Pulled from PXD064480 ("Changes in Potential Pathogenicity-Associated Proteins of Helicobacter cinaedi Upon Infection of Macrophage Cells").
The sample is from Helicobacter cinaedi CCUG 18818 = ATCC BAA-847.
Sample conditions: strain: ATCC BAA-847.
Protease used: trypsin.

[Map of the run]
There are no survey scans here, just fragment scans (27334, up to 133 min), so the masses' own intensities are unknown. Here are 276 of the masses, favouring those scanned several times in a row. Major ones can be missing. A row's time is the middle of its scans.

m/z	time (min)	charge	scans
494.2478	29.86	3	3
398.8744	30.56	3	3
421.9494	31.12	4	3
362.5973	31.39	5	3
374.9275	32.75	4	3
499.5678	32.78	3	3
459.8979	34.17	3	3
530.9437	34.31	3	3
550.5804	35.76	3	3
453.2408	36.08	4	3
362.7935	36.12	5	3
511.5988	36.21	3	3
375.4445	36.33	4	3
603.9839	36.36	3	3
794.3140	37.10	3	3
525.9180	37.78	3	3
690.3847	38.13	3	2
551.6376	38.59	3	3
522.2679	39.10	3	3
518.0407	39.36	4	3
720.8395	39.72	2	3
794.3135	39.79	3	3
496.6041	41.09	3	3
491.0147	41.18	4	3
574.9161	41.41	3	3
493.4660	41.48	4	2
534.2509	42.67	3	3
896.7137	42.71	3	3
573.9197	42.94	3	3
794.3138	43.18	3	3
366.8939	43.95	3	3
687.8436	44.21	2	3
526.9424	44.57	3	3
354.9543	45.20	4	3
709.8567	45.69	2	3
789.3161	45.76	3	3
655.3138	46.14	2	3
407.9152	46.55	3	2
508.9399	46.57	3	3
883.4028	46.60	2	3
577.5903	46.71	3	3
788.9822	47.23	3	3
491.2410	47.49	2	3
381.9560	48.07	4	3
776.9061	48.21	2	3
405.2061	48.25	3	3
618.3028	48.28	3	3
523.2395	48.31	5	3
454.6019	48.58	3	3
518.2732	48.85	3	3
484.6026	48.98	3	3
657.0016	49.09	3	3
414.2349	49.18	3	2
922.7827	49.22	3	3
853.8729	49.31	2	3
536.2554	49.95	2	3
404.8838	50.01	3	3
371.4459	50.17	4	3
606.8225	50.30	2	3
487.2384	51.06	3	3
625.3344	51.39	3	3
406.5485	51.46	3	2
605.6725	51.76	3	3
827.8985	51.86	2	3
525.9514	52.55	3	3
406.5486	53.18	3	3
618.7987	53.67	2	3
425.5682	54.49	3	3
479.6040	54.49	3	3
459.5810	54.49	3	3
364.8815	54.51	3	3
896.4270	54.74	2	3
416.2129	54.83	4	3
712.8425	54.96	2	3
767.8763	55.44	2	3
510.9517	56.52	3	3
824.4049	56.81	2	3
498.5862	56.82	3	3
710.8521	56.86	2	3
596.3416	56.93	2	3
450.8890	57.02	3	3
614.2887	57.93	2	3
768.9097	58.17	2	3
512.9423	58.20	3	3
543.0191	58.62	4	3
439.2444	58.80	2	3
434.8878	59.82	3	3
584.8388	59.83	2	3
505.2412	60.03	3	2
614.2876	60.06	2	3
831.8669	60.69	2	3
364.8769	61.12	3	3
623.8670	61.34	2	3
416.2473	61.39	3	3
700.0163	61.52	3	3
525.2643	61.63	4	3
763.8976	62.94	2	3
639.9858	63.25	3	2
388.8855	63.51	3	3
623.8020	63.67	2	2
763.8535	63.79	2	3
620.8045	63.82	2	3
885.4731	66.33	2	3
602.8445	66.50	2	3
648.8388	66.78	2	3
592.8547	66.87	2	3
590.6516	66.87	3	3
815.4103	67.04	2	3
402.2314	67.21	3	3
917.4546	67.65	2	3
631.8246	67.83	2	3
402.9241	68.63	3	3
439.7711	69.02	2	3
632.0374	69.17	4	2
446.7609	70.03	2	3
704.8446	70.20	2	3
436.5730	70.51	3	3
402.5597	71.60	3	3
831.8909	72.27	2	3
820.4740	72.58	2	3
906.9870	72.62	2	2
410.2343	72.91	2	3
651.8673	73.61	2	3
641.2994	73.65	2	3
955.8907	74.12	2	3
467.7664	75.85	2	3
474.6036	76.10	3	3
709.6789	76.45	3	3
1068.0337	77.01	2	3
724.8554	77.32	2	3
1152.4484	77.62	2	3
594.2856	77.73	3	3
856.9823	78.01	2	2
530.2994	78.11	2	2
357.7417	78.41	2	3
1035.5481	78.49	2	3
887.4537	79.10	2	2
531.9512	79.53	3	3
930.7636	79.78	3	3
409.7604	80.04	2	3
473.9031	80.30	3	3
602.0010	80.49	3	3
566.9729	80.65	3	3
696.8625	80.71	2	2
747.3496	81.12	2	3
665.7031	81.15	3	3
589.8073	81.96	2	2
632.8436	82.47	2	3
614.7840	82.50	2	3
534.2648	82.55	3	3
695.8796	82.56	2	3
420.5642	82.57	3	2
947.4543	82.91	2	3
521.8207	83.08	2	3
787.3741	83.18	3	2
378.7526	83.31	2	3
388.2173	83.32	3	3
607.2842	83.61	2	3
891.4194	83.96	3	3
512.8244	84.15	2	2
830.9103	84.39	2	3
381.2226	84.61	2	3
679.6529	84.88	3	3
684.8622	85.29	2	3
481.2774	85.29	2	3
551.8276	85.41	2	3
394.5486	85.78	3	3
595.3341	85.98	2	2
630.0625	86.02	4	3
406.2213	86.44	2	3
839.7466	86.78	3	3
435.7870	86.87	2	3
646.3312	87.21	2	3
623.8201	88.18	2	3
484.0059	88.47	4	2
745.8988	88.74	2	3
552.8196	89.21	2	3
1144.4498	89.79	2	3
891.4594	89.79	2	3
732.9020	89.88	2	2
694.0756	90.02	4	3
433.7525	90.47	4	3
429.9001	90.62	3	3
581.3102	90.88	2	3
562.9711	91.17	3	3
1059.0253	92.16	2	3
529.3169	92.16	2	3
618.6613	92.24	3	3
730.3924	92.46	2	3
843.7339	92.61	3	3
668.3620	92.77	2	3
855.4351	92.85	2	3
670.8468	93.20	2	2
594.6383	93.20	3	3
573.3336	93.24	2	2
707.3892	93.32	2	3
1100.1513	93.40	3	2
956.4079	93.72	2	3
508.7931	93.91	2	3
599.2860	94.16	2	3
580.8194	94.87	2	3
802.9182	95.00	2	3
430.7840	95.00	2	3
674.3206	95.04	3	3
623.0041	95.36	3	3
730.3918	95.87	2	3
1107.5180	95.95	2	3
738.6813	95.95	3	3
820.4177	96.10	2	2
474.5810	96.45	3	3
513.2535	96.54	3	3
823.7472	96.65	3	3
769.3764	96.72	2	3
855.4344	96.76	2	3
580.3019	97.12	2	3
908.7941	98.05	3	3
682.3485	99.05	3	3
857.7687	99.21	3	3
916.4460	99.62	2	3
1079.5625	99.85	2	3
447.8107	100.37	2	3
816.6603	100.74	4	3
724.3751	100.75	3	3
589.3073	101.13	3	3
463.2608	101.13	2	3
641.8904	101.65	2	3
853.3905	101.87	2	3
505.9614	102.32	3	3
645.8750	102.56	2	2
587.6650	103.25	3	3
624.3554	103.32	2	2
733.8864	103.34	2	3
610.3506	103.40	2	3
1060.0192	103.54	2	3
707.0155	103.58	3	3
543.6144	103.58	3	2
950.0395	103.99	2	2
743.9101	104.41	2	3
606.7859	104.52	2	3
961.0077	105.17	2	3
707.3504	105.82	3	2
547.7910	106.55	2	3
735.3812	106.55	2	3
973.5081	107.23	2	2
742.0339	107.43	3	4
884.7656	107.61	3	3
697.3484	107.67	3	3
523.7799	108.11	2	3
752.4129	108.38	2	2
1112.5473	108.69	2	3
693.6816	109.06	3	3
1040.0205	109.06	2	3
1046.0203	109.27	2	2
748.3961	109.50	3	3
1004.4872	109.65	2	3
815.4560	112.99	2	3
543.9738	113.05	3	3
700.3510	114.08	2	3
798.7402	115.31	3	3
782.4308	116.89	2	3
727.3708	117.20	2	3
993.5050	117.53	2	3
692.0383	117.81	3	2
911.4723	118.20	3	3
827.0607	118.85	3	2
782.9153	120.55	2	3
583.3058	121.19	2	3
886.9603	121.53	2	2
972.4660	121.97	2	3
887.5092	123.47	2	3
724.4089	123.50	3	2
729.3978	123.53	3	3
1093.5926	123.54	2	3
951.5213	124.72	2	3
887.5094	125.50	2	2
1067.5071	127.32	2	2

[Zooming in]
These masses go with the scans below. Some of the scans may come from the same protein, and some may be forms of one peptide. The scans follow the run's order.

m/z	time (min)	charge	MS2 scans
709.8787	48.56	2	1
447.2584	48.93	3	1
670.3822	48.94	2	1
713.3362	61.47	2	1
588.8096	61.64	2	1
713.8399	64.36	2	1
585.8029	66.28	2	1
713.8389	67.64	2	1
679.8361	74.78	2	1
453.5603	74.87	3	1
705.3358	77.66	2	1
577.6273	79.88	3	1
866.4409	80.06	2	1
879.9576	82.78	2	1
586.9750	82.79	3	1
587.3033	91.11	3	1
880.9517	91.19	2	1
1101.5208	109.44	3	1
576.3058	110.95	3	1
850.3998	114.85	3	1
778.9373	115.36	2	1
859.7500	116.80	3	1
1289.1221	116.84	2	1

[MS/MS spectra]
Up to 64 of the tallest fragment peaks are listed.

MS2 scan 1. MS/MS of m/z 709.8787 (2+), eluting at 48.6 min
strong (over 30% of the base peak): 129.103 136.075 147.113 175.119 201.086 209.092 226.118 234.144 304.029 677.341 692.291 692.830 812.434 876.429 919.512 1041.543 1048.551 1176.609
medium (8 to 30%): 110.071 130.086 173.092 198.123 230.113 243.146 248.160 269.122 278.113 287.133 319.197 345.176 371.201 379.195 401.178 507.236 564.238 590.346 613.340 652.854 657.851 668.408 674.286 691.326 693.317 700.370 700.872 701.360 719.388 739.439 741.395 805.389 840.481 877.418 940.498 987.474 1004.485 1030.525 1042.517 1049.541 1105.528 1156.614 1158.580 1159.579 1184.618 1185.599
Proposed peptide: NKQESLESALATK, 0.99
Protein: Dynamin family (HCCG_00815, A0ABN0B9J5)
Ions assigned:
y1 147.11
y2 248.16
y3 319.20
y6 590.35
y7 719.39
y9 919.51
y10 1048.55
y11 1176.61
y12++ 652.85
b2 243.15
b3 371.20
b6 700.37
b9 987.47
y1-H2O 129.10
y1-NH3 130.09
y10-H2O 1030.53
y11-H2O 1158.58
y11-NH3 1159.58
b2-NH3 226.12
precursor-H2O++ 700.87
precursor-NH3++ 701.36

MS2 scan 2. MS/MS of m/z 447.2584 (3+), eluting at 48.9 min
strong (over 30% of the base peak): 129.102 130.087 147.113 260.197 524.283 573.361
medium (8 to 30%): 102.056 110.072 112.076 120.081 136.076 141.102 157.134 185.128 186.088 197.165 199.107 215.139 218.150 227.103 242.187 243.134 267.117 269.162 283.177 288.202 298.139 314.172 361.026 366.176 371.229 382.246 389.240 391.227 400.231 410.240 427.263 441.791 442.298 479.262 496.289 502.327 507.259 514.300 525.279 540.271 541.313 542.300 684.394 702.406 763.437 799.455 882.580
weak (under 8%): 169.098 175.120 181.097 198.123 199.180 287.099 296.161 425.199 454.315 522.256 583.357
Proposed peptide: KIANNPEAIEIK, 0.99
Protein: KH domain-containing protein (HCBAA847_0179, A0AAI8MKR2)
Ions assigned:
y1 147.11
y2 260.20
y3 389.24
y4 502.33
y5 573.36
y6 702.41
y7 799.46
y7++ 400.23
b2 242.19
b4 427.26
b5 541.31
y1-H2O 129.10
y1-NH3 130.09
y3-H2O 371.23
y6-H2O 684.39
y7-H2O++ 391.23
b4-NH3 410.24
b5-NH3 524.28
int(IA-CO) 157.13
int(IA) 185.13
int(AN) 186.09
int(PE-CO) 199.11
int(IE-CO) 215.14
int(PE) 227.10
int(IE) 243.13
int(EAI-H2O) 296.16
int(PEA) 298.14
int(EAI) 314.17
immonium E 102.06

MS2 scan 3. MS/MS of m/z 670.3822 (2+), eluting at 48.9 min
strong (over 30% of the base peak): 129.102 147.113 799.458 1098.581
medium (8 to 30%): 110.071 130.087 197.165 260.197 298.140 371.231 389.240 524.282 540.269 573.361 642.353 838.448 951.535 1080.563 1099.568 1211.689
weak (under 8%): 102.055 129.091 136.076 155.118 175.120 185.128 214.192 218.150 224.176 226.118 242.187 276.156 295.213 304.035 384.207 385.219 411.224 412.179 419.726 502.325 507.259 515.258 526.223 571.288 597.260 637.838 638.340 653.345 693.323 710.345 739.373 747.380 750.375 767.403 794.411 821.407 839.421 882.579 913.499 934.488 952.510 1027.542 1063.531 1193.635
Same neutral mass as scan 2, in a different charge state and at about the same time. Shared peaks include that scan's b2, y1, y2, y3, y4, y5 and y7.
Proposed peptide: KIANNPEAIEIK, 0.99
Protein: KH domain-containing protein (HCBAA847_0179, A0AAI8MKR2)
Ions assigned:
y1 147.11
y2 260.20
y3 389.24
y4 502.33
y5 573.36
y7 799.46
y8 913.50
y9 1027.54
y10 1098.58
b2 242.19
b7 767.40
b7++ 384.21
b8 838.45
b8++ 419.73
b9 951.54
b10 1080.56
y1-H2O 129.10
y1-NH3 130.09
y3-H2O 371.23
b2-H2O 224.18
b3-H2O 295.21
b5-NH3 524.28
b7-NH3 750.38
a2 214.19
int(IA) 185.13
int(PEA) 298.14
int(PEAI) 411.22
int(PEAIE) 540.27
immonium E 102.06

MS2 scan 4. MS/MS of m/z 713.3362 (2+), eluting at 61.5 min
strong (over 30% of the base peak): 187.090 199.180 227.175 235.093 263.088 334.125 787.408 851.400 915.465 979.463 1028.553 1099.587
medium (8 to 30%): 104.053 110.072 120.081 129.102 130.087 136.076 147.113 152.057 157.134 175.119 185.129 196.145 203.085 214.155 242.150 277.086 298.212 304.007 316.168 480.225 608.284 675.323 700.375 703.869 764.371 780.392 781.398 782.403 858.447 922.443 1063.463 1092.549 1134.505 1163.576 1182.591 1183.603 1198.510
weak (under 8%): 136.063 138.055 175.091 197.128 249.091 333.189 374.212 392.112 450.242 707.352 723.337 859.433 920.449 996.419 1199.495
Proposed peptide: MMALGASGVQM[Oxidation]GTR, 0.99
Protein: 2-nitropropane dioxygenase (npd, A0AAI8ML33)
Ions assigned:
y1 175.12
y3 333.19
y4 480.23
y5 608.28
y6 707.35
y7 764.37
y8 851.40
y9 922.44
y10 979.46
y11 1092.55
y12 1163.58
b2 263.09
b3 334.13
y7-CH4SO 700.38
y8-CH4SO 787.41
y9-CH4SO 858.45
y10-CH4SO 915.47
y11-CH4SO 1028.55
y12-CH4SO 1099.59
a2 235.09
int(ALG) 242.15
int(MAL) 316.17
immonium M 104.05

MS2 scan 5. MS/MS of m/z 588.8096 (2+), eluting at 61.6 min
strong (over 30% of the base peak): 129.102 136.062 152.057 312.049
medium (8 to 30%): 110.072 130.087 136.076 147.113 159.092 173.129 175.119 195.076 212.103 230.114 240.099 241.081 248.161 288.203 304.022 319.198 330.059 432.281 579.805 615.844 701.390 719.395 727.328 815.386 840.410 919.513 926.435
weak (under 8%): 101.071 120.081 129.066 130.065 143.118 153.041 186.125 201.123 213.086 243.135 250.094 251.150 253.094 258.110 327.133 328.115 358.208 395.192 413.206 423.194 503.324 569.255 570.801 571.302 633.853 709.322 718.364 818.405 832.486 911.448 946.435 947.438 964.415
Relative to scan 1, the neutral mass is about 242.14 Da lighter. The peaks in common include scan 1's y1, y2, y3, y7 and y9.
Proposed peptide: QESLESALATK, 0.99
Protein: Dynamin family (HCCG_00815, A0ABN0B9J5)
Ions assigned:
y1 147.11
y2 248.16
y3 319.20
y4 432.28
y5 503.32
y7 719.40
y8 832.49
y9 919.51
b2 258.11
y1-H2O 129.10
y1-NH3 130.09
y7-H2O 701.39
b2-H2O 240.10
b2-NH3 241.08
b3-H2O 327.13
b3-NH3 328.12
b5-H2O 569.26
b7-H2O 727.33
b8-H2O 840.41
b9-H2O 911.45
a1 101.07
a2 230.11
precursor-H2O++ 579.81

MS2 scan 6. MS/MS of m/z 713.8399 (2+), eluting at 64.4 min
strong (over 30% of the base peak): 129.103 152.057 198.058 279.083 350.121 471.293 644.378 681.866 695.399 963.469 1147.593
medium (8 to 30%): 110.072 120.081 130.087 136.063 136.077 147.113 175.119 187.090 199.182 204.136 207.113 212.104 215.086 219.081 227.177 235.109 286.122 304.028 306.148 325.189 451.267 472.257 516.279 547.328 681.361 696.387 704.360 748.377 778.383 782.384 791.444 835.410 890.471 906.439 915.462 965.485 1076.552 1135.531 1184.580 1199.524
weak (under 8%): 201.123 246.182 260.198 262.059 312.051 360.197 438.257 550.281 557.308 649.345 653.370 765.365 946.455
Proposed peptide: MM[Oxidation]ALGASGVQMGTR as its M+1 isotope, 0.75; alternatively M[Oxidation]MALGASGVQMGTR as its M+1 isotope, 0.25
Too few site-determining ions to place the modification firmly.
Protein: 2-nitropropane dioxygenase (npd, A0AAI8ML33)
Ions assigned (top candidate):
y1 175.12
y7 748.38
y8 835.41
y9 906.44
y10 963.47
y11 1076.55
y12 1147.59
b2 279.08
b3 350.12
b2-CH4SO 215.09
b3-CH4SO 286.12

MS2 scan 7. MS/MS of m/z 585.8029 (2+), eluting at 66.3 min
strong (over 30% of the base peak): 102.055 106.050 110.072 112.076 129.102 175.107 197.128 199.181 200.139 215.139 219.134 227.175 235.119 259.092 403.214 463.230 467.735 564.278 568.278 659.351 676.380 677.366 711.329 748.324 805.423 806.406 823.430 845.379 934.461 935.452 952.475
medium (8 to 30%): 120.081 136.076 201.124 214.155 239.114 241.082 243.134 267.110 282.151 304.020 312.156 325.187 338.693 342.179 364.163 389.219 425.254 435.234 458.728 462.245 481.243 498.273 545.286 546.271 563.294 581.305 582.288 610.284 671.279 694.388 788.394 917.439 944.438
Proposed peptide: QITHTLEELS, 0.99
Protein: Dynamin family (HCCG_00815, A0ABN0B9J5)
Ions assigned:
y1 106.05
y2 219.13
b5 581.31
b6 694.39
b7 823.43
b8 952.48
y2-H2O 201.12
b3-H2O 325.19
b4-H2O 462.25
b4-NH3 463.23
b5-H2O 563.29
b5-NH3 564.28
b5-H2O++ 282.15
b6-H2O 676.38
b6-NH3 677.37
b6-H2O++ 338.69
b7-H2O 805.42
b7-NH3 806.41
b7-H2O++ 403.21
b8-H2O 934.46
b8-NH3 935.45
b8-H2O++ 467.74
a2 214.16
int(IT-H2O) 197.13
int(IT) 215.14
int(TH) 239.11
int(EE-H2O) 241.08
int(LE) 243.13
int(EE) 259.09
int(HTLE) 481.24
immonium E 102.06
immonium H 110.07

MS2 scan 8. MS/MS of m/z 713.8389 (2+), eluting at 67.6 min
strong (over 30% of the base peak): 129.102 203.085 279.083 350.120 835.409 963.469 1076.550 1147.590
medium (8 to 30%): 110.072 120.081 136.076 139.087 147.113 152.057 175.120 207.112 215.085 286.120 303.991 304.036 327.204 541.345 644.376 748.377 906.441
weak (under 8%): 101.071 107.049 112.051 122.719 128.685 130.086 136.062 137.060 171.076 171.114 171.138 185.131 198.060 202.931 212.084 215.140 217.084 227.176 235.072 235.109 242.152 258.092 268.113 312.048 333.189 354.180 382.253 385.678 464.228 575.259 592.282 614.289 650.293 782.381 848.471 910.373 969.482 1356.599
Proposed peptide: MM[Oxidation]ALGASGVQMGTR as its M+1 isotope, 0.50; alternatively M[Oxidation]MALGASGVQMGTR as its M+1 isotope, 0.45
Too few site-determining ions to place the modification firmly.
Protein: 2-nitropropane dioxygenase (npd, A0AAI8ML33)
Ions assigned (top candidate):
y1 175.12
y3 333.19
y4 464.23
y5 592.28
y7 748.38
y8 835.41
y9 906.44
y10 963.47
y11 1076.55
y12 1147.59
b2 279.08
b3 350.12
y5-NH3 575.26
b2-CH4SO 215.09
b3-CH4SO 286.12
int(LG) 171.11
int(ALG) 242.15
immonium Q 101.07

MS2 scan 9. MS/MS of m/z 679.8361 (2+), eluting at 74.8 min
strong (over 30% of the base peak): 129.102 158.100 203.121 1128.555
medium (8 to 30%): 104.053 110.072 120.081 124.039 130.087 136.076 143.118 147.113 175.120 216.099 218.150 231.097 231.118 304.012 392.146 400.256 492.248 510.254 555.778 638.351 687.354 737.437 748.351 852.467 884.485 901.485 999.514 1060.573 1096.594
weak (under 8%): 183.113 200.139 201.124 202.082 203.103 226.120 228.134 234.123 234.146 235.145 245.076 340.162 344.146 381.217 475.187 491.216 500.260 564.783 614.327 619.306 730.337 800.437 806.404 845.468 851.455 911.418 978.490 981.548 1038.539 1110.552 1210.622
Proposed peptide: MVEDFVKEYAK, 0.99
Protein: KH domain-containing protein (HCBAA847_0179, A0AAI8MKR2)
Ions assigned:
y1 147.11
y2 218.15
y3 381.22
y4 510.25
y5 638.35
y7 884.49
y8 999.51
y8++ 500.26
y9 1128.56
y9++ 564.78
b2 231.12
b4 475.19
y1-H2O 129.10
y1-NH3 130.09
y2-H2O 200.14
y2-NH3 201.12
y4-H2O 492.25
y9-H2O 1110.55
y9-H2O++ 555.78
a2 203.12
int(ED) 245.08
int(VED) 344.15
int(EDF) 392.15
int(VEDF) 491.22
immonium M 104.05
immonium F 120.08
immonium Y 136.08

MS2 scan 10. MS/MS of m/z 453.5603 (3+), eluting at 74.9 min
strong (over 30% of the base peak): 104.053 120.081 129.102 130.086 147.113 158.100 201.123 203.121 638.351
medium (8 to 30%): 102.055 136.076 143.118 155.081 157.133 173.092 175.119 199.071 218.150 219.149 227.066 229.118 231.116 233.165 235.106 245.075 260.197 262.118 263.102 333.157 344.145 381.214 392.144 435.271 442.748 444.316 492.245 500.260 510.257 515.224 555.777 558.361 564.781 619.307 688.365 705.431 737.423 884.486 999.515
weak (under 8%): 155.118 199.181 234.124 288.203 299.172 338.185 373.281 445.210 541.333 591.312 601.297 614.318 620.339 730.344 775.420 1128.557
The same neutral mass as scan 9, at another charge and at about the same time. The peaks in common include that scan's y3, y4, y5, y7, y8, y8++, y9 and y9++.
Proposed peptide: MVEDFVKEYAK, 0.99
Protein: KH domain-containing protein (HCBAA847_0179, A0AAI8MKR2)
Ions assigned:
y1 147.11
y2 218.15
y3 381.21
y4 510.26
y5 638.35
y6 737.42
y7 884.49
y7++ 442.75
y8 999.52
y8++ 500.26
y9 1128.56
y9++ 564.78
y10++ 614.32
b2 231.12
y1-H2O 129.10
y1-NH3 130.09
y2-NH3 201.12
y4-H2O 492.25
y5-H2O 620.34
y9-H2O++ 555.78
a2 203.12
int(ED-H2O) 227.07
int(VE) 229.12
int(YA) 235.11
int(ED) 245.08
int(DF) 263.10
int(VED) 344.15
int(EDF) 392.14
immonium E 102.06
immonium M 104.05
immonium F 120.08
immonium Y 136.08

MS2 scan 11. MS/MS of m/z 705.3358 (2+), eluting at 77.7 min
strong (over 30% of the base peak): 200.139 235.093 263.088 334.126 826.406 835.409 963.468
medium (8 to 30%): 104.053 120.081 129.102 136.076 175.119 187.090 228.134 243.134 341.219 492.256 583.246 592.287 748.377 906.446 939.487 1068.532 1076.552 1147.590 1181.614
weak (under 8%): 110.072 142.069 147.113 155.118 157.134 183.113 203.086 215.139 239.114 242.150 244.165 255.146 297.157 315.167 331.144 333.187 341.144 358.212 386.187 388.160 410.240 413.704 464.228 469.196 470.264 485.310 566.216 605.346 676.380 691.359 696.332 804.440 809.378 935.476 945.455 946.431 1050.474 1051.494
Relative to scan 4, this peptide measures about 16.00 Da lighter. The peaks in common include scan 4's b2, b3, y1 and y3. Moved by the same mass: that scan's y4 to 464.23, y5 to 592.29, y6 to 691.36, y7 to 748.38, y8 to 835.41.
Proposed peptide: MMALGASGVQMGTR, 0.99
Protein: 2-nitropropane dioxygenase (npd, A0AAI8ML33)
Ions assigned:
y1 175.12
y3 333.19
y4 464.23
y5 592.29
y6 691.36
y7 748.38
y8 835.41
y9 906.45
y10 963.47
y11 1076.55
y12 1147.59
b2 263.09
b3 334.13
y10-H2O 945.46
a2 235.09
precursor-H2O++ 696.33
int(MA) 203.09
int(ALG) 242.15
int(ASGV) 315.17
immonium M 104.05
Likely also present: NILELPNEQNPK (2+), giving y1 147.11, b2 228.13, y2 244.17, b3 341.22, b4 470.26, y7 826.41, y8 939.49, y9 1068.53, y10 1181.61

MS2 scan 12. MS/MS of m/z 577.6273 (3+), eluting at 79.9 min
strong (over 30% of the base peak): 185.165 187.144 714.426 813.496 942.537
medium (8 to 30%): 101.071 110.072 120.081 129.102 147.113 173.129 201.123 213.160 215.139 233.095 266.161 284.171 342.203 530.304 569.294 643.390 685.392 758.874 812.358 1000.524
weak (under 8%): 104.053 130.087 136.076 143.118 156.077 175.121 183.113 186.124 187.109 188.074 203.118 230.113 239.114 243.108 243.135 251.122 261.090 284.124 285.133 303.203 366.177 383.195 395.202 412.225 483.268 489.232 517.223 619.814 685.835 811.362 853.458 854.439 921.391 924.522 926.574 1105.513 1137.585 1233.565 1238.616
Proposed peptide: TLFMTHFEQIAQHK, 0.99
Protein: Dynamin family (HCCG_00815, A0ABN0B9J5)
Ions assigned:
y1 147.11
y2 284.17
y3 412.23
y4 483.27
y7 853.46
y8 1000.52
y9 1137.59
y9++ 569.29
y10 1238.62
y10++ 619.81
y12++ 758.87
b2 215.14
b6++ 366.18
y1-H2O 129.10
y1-NH3 130.09
y2-H2O 266.16
y3-NH3 395.20
a2 187.14
int(FMTH) 517.22
immonium Q 101.07
immonium M 104.05
immonium H 110.07
immonium F 120.08

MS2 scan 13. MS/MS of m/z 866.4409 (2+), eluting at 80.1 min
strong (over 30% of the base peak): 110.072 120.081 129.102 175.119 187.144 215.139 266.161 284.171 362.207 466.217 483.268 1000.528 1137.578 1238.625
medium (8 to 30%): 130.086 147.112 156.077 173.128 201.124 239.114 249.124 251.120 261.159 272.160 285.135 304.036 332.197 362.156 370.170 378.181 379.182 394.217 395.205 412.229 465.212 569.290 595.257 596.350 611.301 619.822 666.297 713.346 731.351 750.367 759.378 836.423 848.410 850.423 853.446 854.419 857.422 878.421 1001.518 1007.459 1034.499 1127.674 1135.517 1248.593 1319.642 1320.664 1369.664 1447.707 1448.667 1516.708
Proposed peptide: TLFMTHFEQIAQHK as its M+1 isotope, 0.99
Protein: Dynamin family (HCCG_00815, A0ABN0B9J5)
Ions assigned:
y1 147.11
y2 284.17
y3 412.23
y4 483.27
y5 596.35
y7 853.45
y8 1000.53
y9 1137.58
y9++ 569.29
y10 1238.63
y10++ 619.82
y11 1369.66
b2 215.14
b3 362.21
b6 731.35
b7 878.42
b8 1007.46
b9 1135.52
b10 1248.59
b11 1319.64
b12 1447.71
y1-H2O 129.10
y1-NH3 130.09
y2-H2O 266.16
y3-H2O 394.22
y3-NH3 395.21
y7-NH3 836.42
y10-NH3++ 611.30
y12-NH3++ 750.37
b6-H2O 713.35
a2 187.14
a7 850.42
precursor-NH3++ 857.42
int(TH) 239.11
int(LF) 261.16
int(HF) 285.14
immonium H 110.07
immonium F 120.08

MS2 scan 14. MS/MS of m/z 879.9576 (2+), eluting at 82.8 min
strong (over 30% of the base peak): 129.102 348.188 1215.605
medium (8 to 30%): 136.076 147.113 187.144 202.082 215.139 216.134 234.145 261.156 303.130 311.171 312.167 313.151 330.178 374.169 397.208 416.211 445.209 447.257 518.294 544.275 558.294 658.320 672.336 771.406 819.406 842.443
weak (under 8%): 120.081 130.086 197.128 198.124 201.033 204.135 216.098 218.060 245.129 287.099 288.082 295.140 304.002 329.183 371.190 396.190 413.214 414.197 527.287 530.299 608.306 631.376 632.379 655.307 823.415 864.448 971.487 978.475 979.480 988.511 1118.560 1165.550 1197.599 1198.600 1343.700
Proposed peptide: ITNSKPFEAINFYSK, 0.99
Protein: 2-nitropropane dioxygenase (npd, A0AAI8ML33)
Ions assigned:
y1 147.11
y2 234.15
y3 397.21
y4 544.28
y5 658.32
y6 771.41
y7 842.44
y8 971.49
y9 1118.56
y10 1215.61
y10++ 608.31
y11 1343.70
y14++ 823.42
b2 215.14
b3 329.18
b4 416.21
b9 988.51
y1-H2O 129.10
y1-NH3 130.09
y2-H2O 216.13
y7-NH3++ 413.21
y10-H2O 1197.60
b2-H2O 197.13
b3-H2O 311.17
b5-NH3 527.29
b11-NH3 1198.60
a2 187.14
int(NS) 202.08
int(TN) 216.10
int(PF) 245.13
int(TNS) 303.13
int(NSK-H2O) 312.17
int(NSK) 330.18
int(PFE) 374.17
int(PFEA) 445.21
int(PFEAI) 558.29
int(PFEAIN) 672.34
immonium F 120.08
immonium Y 136.08

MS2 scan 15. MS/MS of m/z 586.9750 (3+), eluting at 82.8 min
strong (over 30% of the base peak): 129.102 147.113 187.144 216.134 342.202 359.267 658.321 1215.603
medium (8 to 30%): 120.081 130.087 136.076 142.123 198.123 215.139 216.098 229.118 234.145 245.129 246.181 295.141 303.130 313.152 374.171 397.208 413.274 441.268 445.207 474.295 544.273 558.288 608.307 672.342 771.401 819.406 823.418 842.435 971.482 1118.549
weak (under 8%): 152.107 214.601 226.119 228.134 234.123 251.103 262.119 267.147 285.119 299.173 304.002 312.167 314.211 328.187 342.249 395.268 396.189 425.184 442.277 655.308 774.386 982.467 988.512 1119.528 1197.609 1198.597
Same neutral mass as scan 14, in a different charge state and at about the same time. Recurring here: that scan's y5, y6, y7, y8, y9, y10, y10++ and y14++.
Proposed peptide: ITNSKPFEAINFYSK, 0.99
Protein: 2-nitropropane dioxygenase (npd, A0AAI8ML33)
Ions assigned:
y1 147.11
y2 234.15
y3 397.21
y4 544.27
y5 658.32
y6 771.40
y7 842.44
y8 971.48
y9 1118.55
y10 1215.60
y10++ 608.31
y11++ 672.34
y14++ 823.42
b2 215.14
b9 988.51
y1-H2O 129.10
y1-NH3 130.09
y2-H2O 216.13
b11-H2O 1197.61
b11-NH3 1198.60
a2 187.14
int(TN) 216.10
int(IN) 228.13
int(NF-CO) 234.12
int(PF) 245.13
int(YS) 251.10
int(NF) 262.12
int(TNS-H2O) 285.12
int(AIN) 299.17
int(TNS) 303.13
int(PFE) 374.17
int(NFY) 425.18
int(PFEA) 445.21
int(PFEAI) 558.29
immonium F 120.08
immonium Y 136.08

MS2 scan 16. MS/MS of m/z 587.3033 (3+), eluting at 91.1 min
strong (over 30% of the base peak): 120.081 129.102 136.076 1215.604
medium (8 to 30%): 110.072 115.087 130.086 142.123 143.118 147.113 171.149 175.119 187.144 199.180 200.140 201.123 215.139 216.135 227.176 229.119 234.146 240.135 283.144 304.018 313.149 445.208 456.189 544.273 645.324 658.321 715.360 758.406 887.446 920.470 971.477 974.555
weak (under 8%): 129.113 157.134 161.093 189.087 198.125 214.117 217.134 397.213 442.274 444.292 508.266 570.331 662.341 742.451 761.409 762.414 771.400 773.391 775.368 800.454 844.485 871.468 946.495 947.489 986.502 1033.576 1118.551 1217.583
Against scan 15, this peptide measures about 0.98 Da heavier. Recurring here: scan 15's y2, y3, y4, y5, y6, y8, y9 and y10.
Proposed peptide: ITN[Deamidated]SKPFEAINFYSK, 0.90
Protein: 2-nitropropane dioxygenase (npd, A0AAI8ML33)
Ions assigned:
y1 147.11
y2 234.15
y3 397.21
y4 544.27
y5 658.32
y6 771.40
y8 971.48
y9 1118.55
y10 1215.60
y13++ 773.39
b2 215.14
y1-H2O 129.10
y1-NH3 130.09
y2-H2O 216.14
a2 187.14
int(PFEA) 445.21
immonium F 120.08
immonium Y 136.08

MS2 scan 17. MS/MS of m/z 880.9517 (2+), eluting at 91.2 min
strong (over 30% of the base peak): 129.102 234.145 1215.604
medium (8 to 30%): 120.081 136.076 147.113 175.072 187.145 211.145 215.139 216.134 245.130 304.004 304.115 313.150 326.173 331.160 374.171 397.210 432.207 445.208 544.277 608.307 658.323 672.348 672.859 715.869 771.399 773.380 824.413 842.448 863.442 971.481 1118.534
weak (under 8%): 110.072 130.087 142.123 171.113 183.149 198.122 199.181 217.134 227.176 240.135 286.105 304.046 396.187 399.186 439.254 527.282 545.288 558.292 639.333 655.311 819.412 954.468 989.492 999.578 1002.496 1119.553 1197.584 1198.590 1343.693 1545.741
Proposed peptide: ITN[Deamidated]SKPFEAINFYSK as its M+1 isotope, 0.90
Protein: 2-nitropropane dioxygenase (npd, A0AAI8ML33)
Ions assigned:
y1 147.11
y2 234.15
y3 397.21
y4 544.28
y5 658.32
y6 771.40
y7 842.45
y8 971.48
y9 1118.53
y10 1215.60
y10++ 608.31
y11 1343.69
y11++ 672.35
y12++ 715.87
y13 1545.74
y13++ 773.38
b2 215.14
b5 545.29
b9 989.49
y1-H2O 129.10
y1-NH3 130.09
y2-H2O 216.13
y8-NH3 954.47
y10-H2O 1197.58
b4-H2O 399.19
b5-H2O 527.28
b11-H2O 1198.59
a2 187.15
int(PF-CO) 217.13
int(PF) 245.13
int(TN[Deamidated]S-H2O) 286.11
int(TN[Deamidated]S) 304.12
int(N[Deamidated]SK-H2O) 313.15
int(N[Deamidated]SK) 331.16
int(PFE) 374.17
int(TN[Deamidated]SK) 432.21
int(PFEA) 445.21
int(PFEAI) 558.29
immonium F 120.08
immonium Y 136.08

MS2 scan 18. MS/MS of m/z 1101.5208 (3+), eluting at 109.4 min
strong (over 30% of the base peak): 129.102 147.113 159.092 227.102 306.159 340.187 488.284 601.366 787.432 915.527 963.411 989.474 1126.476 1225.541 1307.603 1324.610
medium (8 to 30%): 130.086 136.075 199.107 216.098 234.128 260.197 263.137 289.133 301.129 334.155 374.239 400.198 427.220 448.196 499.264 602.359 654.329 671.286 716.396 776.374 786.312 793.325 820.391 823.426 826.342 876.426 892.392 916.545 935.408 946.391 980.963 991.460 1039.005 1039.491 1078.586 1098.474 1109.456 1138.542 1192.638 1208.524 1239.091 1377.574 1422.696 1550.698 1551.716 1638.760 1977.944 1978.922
Proposed peptide: no reliable match

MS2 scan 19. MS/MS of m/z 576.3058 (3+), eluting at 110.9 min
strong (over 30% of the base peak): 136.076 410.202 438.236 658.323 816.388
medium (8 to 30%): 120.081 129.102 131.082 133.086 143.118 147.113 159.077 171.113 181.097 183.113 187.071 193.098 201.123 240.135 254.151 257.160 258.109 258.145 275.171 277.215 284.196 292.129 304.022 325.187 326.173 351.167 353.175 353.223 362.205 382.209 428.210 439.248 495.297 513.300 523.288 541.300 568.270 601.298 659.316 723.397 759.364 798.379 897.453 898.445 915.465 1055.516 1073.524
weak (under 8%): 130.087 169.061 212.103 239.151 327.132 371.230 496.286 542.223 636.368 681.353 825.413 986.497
Proposed peptide: EGALGIISAVGTGYYQK, 0.99
Protein: 2-nitropropane dioxygenase (npd, A0AAI8ML33)
Ions assigned:
y1 147.11
y2 275.17
y3 438.24
y4 601.30
y5 658.32
y6 759.36
y7 816.39
y8 915.47
y9 986.50
y10 1073.52
b2 187.07
b3 258.11
b5 428.21
b6 541.30
y1-H2O 129.10
y1-NH3 130.09
y2-H2O 257.16
y2-NH3 258.15
y7-H2O 798.38
y8-H2O 897.45
y8-NH3 898.45
y10-H2O 1055.52
b2-H2O 169.06
b5-H2O 410.20
b6-H2O 523.29
b7-H2O 636.37
b8-H2O 723.40
a2 159.08
a6 513.30
int(LG-CO) 143.12
int(LG) 171.11
int(IS-H2O) 183.11
int(IS) 201.12
int(LGI) 284.20
int(YQ) 292.13
int(YY) 327.13
int(GIIS) 371.23
immonium Y 136.08

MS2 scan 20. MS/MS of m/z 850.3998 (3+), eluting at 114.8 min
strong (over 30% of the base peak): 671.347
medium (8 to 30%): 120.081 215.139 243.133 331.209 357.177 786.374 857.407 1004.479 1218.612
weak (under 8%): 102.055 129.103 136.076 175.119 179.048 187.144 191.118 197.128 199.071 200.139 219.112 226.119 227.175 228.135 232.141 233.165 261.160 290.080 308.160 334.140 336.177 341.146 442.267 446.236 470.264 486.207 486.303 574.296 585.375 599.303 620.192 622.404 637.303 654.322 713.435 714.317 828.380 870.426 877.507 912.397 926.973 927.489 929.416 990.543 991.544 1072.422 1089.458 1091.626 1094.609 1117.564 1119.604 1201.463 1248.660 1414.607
Proposed peptide: LENLEDNTC[Carbamidomethyl]EITIFADPQDVGR, 0.99
Protein: KH domain-containing protein (HCBAA847_0179, A0AAI8MKR2)
Ions assigned:
y1 175.12
y2 232.14
y3 331.21
y4 446.24
y5 574.30
y6 671.35
y6++ 336.18
y7 786.37
y8 857.41
y9 1004.48
y10 1117.56
y11 1218.61
b2 243.13
b3 357.18
b4 470.26
b5 599.30
b7 828.38
b8 929.42
b9 1089.46
y6-NH3 654.32
b8-NH3 912.40
b9-NH3 1072.42
b10-NH3 1201.46
b12-H2O 1414.61
a2 215.14
a4 442.27
int(FA-CO) 191.12
int(NL-CO) 200.14
int(FA) 219.11
int(PQ) 226.12
int(NL) 228.14
int(IF-CO) 233.17
int(IF) 261.16
int(C[Carbamidomethyl]E) 290.08
int(FAD) 334.14
int(DPQ) 341.15
immonium E 102.06
immonium F 120.08

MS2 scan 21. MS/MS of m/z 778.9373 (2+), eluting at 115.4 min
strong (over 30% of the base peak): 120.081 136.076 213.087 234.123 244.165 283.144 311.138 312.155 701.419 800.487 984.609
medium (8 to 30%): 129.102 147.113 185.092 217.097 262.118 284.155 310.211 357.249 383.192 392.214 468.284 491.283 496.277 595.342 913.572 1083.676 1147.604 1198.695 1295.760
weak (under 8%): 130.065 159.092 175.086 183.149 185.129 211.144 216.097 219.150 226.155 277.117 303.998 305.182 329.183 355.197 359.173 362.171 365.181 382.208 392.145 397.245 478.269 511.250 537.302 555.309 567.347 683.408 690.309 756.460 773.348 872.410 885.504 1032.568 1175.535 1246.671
Proposed peptide: NFPDVALVPIVSSAK, 0.99
Protein: 2-nitropropane dioxygenase (npd, A0AAI8ML33)
Ions assigned:
y1 147.11
y3 305.18
y4 392.21
y5 491.28
y7 701.42
y8 800.49
y9 913.57
y10 984.61
y11 1083.68
y12 1198.70
y13 1295.76
b2 262.12
b3 359.17
y1-H2O 129.10
y7-H2O 683.41
a2 234.12
int(PI-CO) 183.15
int(PD-CO) 185.09
int(AL) 185.13
int(PI) 211.14
int(PD) 213.09
int(LVP) 310.21
int(PDV) 312.16
int(PDVA) 383.19
int(PIVS) 397.25
int(PDVAL) 496.28
int(PDVALV) 595.34
immonium F 120.08

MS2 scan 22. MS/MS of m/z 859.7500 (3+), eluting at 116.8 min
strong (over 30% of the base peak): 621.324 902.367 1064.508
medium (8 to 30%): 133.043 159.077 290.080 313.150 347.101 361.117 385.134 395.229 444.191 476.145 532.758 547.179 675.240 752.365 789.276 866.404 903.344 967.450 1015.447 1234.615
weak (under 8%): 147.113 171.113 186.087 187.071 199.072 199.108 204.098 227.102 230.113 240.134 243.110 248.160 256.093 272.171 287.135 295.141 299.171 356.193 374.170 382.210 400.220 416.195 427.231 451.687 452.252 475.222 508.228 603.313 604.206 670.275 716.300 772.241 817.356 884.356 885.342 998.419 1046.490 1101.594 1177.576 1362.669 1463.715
Proposed peptide: DAC[Carbamidomethyl]EAGANIIVTGAGLPTNMPEFTK, 0.99
Protein: 2-nitropropane dioxygenase (npd, A0AAI8ML33)
Ions assigned:
y1 147.11
y2 248.16
y3 395.23
y5 621.32
y6 752.37
y7 866.40
y8 967.45
y9 1064.51
y9++ 532.76
y11 1234.62
y13 1362.67
y14 1463.72
b2 187.07
b3 347.10
b4 476.15
b5 547.18
b6 604.21
b7 675.24
b8 789.28
b9 902.37
b10 1015.45
y5-H2O 603.31
y8-H2O++ 475.22
y9-H2O 1046.49
b9-H2O 884.36
b9-NH3 885.34
b10-NH3 998.42
a2 159.08
int(GL) 171.11
int(AN) 186.09
int(PT) 199.11
int(PE) 227.10
int(TGA) 230.11
int(GAN) 243.11
int(TGAG) 287.14
int(C[Carbamidomethyl]E) 290.08
int(PTN-H2O) 295.14
int(ANI) 299.17
int(PTN) 313.15
int(GANI) 356.19
int(AC[Carbamidomethyl]E) 361.12
int(PEF) 374.17
int(PTNM) 444.19
immonium C(cam) 133.04

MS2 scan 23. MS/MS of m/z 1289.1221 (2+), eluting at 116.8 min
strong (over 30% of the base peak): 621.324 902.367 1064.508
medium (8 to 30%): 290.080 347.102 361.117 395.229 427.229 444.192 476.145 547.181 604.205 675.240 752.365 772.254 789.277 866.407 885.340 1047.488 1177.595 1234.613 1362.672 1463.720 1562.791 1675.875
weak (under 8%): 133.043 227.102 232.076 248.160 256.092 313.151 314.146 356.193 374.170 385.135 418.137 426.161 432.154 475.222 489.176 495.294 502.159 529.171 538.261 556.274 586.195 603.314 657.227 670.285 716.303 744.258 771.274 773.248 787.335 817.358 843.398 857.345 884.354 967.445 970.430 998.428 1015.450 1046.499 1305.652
The same neutral mass as scan 22, at another charge and at about the same time. Recurring here: scan 22's y3, y5, y6, y7, y9, y11, y13 and y14.
Proposed peptide: DAC[Carbamidomethyl]EAGANIIVTGAGLPTNMPEFTK, 0.99
Protein: 2-nitropropane dioxygenase (npd, A0AAI8ML33)
Ions assigned:
y2 248.16
y3 395.23
y5 621.32
y6 752.37
y7 866.41
y9 1064.51
y10 1177.60
y11 1234.61
y12 1305.65
y13 1362.67
y14 1463.72
y15 1562.79
y16 1675.88
b3 347.10
b4 476.15
b5 547.18
b6 604.21
b7 675.24
b8 789.28
b9 902.37
b10 1015.45
y5-H2O 603.31
y9-H2O 1046.50
y9-NH3 1047.49
b5-H2O 529.17
b6-H2O 586.20
b7-H2O 657.23
b8-H2O 771.27
b8-NH3 772.25
b9-H2O 884.35
b9-NH3 885.34
b10-NH3 998.43
int(PE) 227.10
int(AC[Carbamidomethyl]) 232.08
int(C[Carbamidomethyl]E) 290.08
int(PTN) 313.15
int(AGAN) 314.15
int(GANI) 356.19
int(AC[Carbamidomethyl]E) 361.12
int(PEF) 374.17
int(C[Carbamidomethyl]EAG) 418.14
int(AC[Carbamidomethyl]EA) 432.15
int(PTNM) 444.19
int(PEFT) 475.22
int(PTNMPE) 670.29
immonium C(cam) 133.04

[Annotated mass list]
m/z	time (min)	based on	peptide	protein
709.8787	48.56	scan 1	NKQESLESALATK	Dynamin family (A0ABN0B9J5)
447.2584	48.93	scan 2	KIANNPEAIEIK	KH domain-containing protein (A0AAI8MKR2)
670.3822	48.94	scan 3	KIANNPEAIEIK	KH domain-containing protein (A0AAI8MKR2)
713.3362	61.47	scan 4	MMALGASGVQM[Oxidation]GTR	npd
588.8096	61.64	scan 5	QESLESALATK	Dynamin family (A0ABN0B9J5)
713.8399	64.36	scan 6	MM[Oxidation]ALGASGVQMGTR as its M+1 isotope (site uncertain)	npd
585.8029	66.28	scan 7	QITHTLEELS	Dynamin family (A0ABN0B9J5)
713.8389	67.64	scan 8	MM[Oxidation]ALGASGVQMGTR as its M+1 isotope (site uncertain)	npd
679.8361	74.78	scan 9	MVEDFVKEYAK	KH domain-containing protein (A0AAI8MKR2)
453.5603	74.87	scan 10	MVEDFVKEYAK	KH domain-containing protein (A0AAI8MKR2)
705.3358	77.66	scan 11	MMALGASGVQMGTR	npd
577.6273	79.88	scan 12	TLFMTHFEQIAQHK	Dynamin family (A0ABN0B9J5)
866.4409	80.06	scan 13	TLFMTHFEQIAQHK as its M+1 isotope	Dynamin family (A0ABN0B9J5)
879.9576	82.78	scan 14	ITNSKPFEAINFYSK	npd
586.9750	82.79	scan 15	ITNSKPFEAINFYSK	npd
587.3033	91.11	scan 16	ITN[Deamidated]SKPFEAINFYSK	npd
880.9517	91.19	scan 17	ITN[Deamidated]SKPFEAINFYSK as its M+1 isotope	npd
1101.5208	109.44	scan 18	unlabelled	-
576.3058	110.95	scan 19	EGALGIISAVGTGYYQK	npd
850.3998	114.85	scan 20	LENLEDNTC[Carbamidomethyl]EITIFADPQDVGR	KH domain-containing protein (A0AAI8MKR2)
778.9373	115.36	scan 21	NFPDVALVPIVSSAK	npd
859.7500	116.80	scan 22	DAC[Carbamidomethyl]EAGANIIVTGAGLPTNMPEFTK	npd
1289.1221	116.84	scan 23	DAC[Carbamidomethyl]EAGANIIVTGAGLPTNMPEFTK	npd

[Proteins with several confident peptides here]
- Scans 1, 5, 7, 12 and 13: 4 peptides of Dynamin family (HCCG_00815, A0ABN0B9J5). These scans cover residues 698-711, 721-733 and 758-767 of its 767 residues.
- Scans 2, 3, 9, 10 and 20: 3 peptides of KH domain-containing protein (HCBAA847_0179, A0AAI8MKR2). These scans cover residues 1-45 of its 79 residues.
- Scans 4, 6, 8, 11, 14, 15, 16, 17, 19, 21, 22 and 23: 5 peptides of 2-nitropropane dioxygenase (npd, A0AAI8ML33). These scans cover residues 38-54, 61-75, 111-150 and 229-242 of its 361 residues.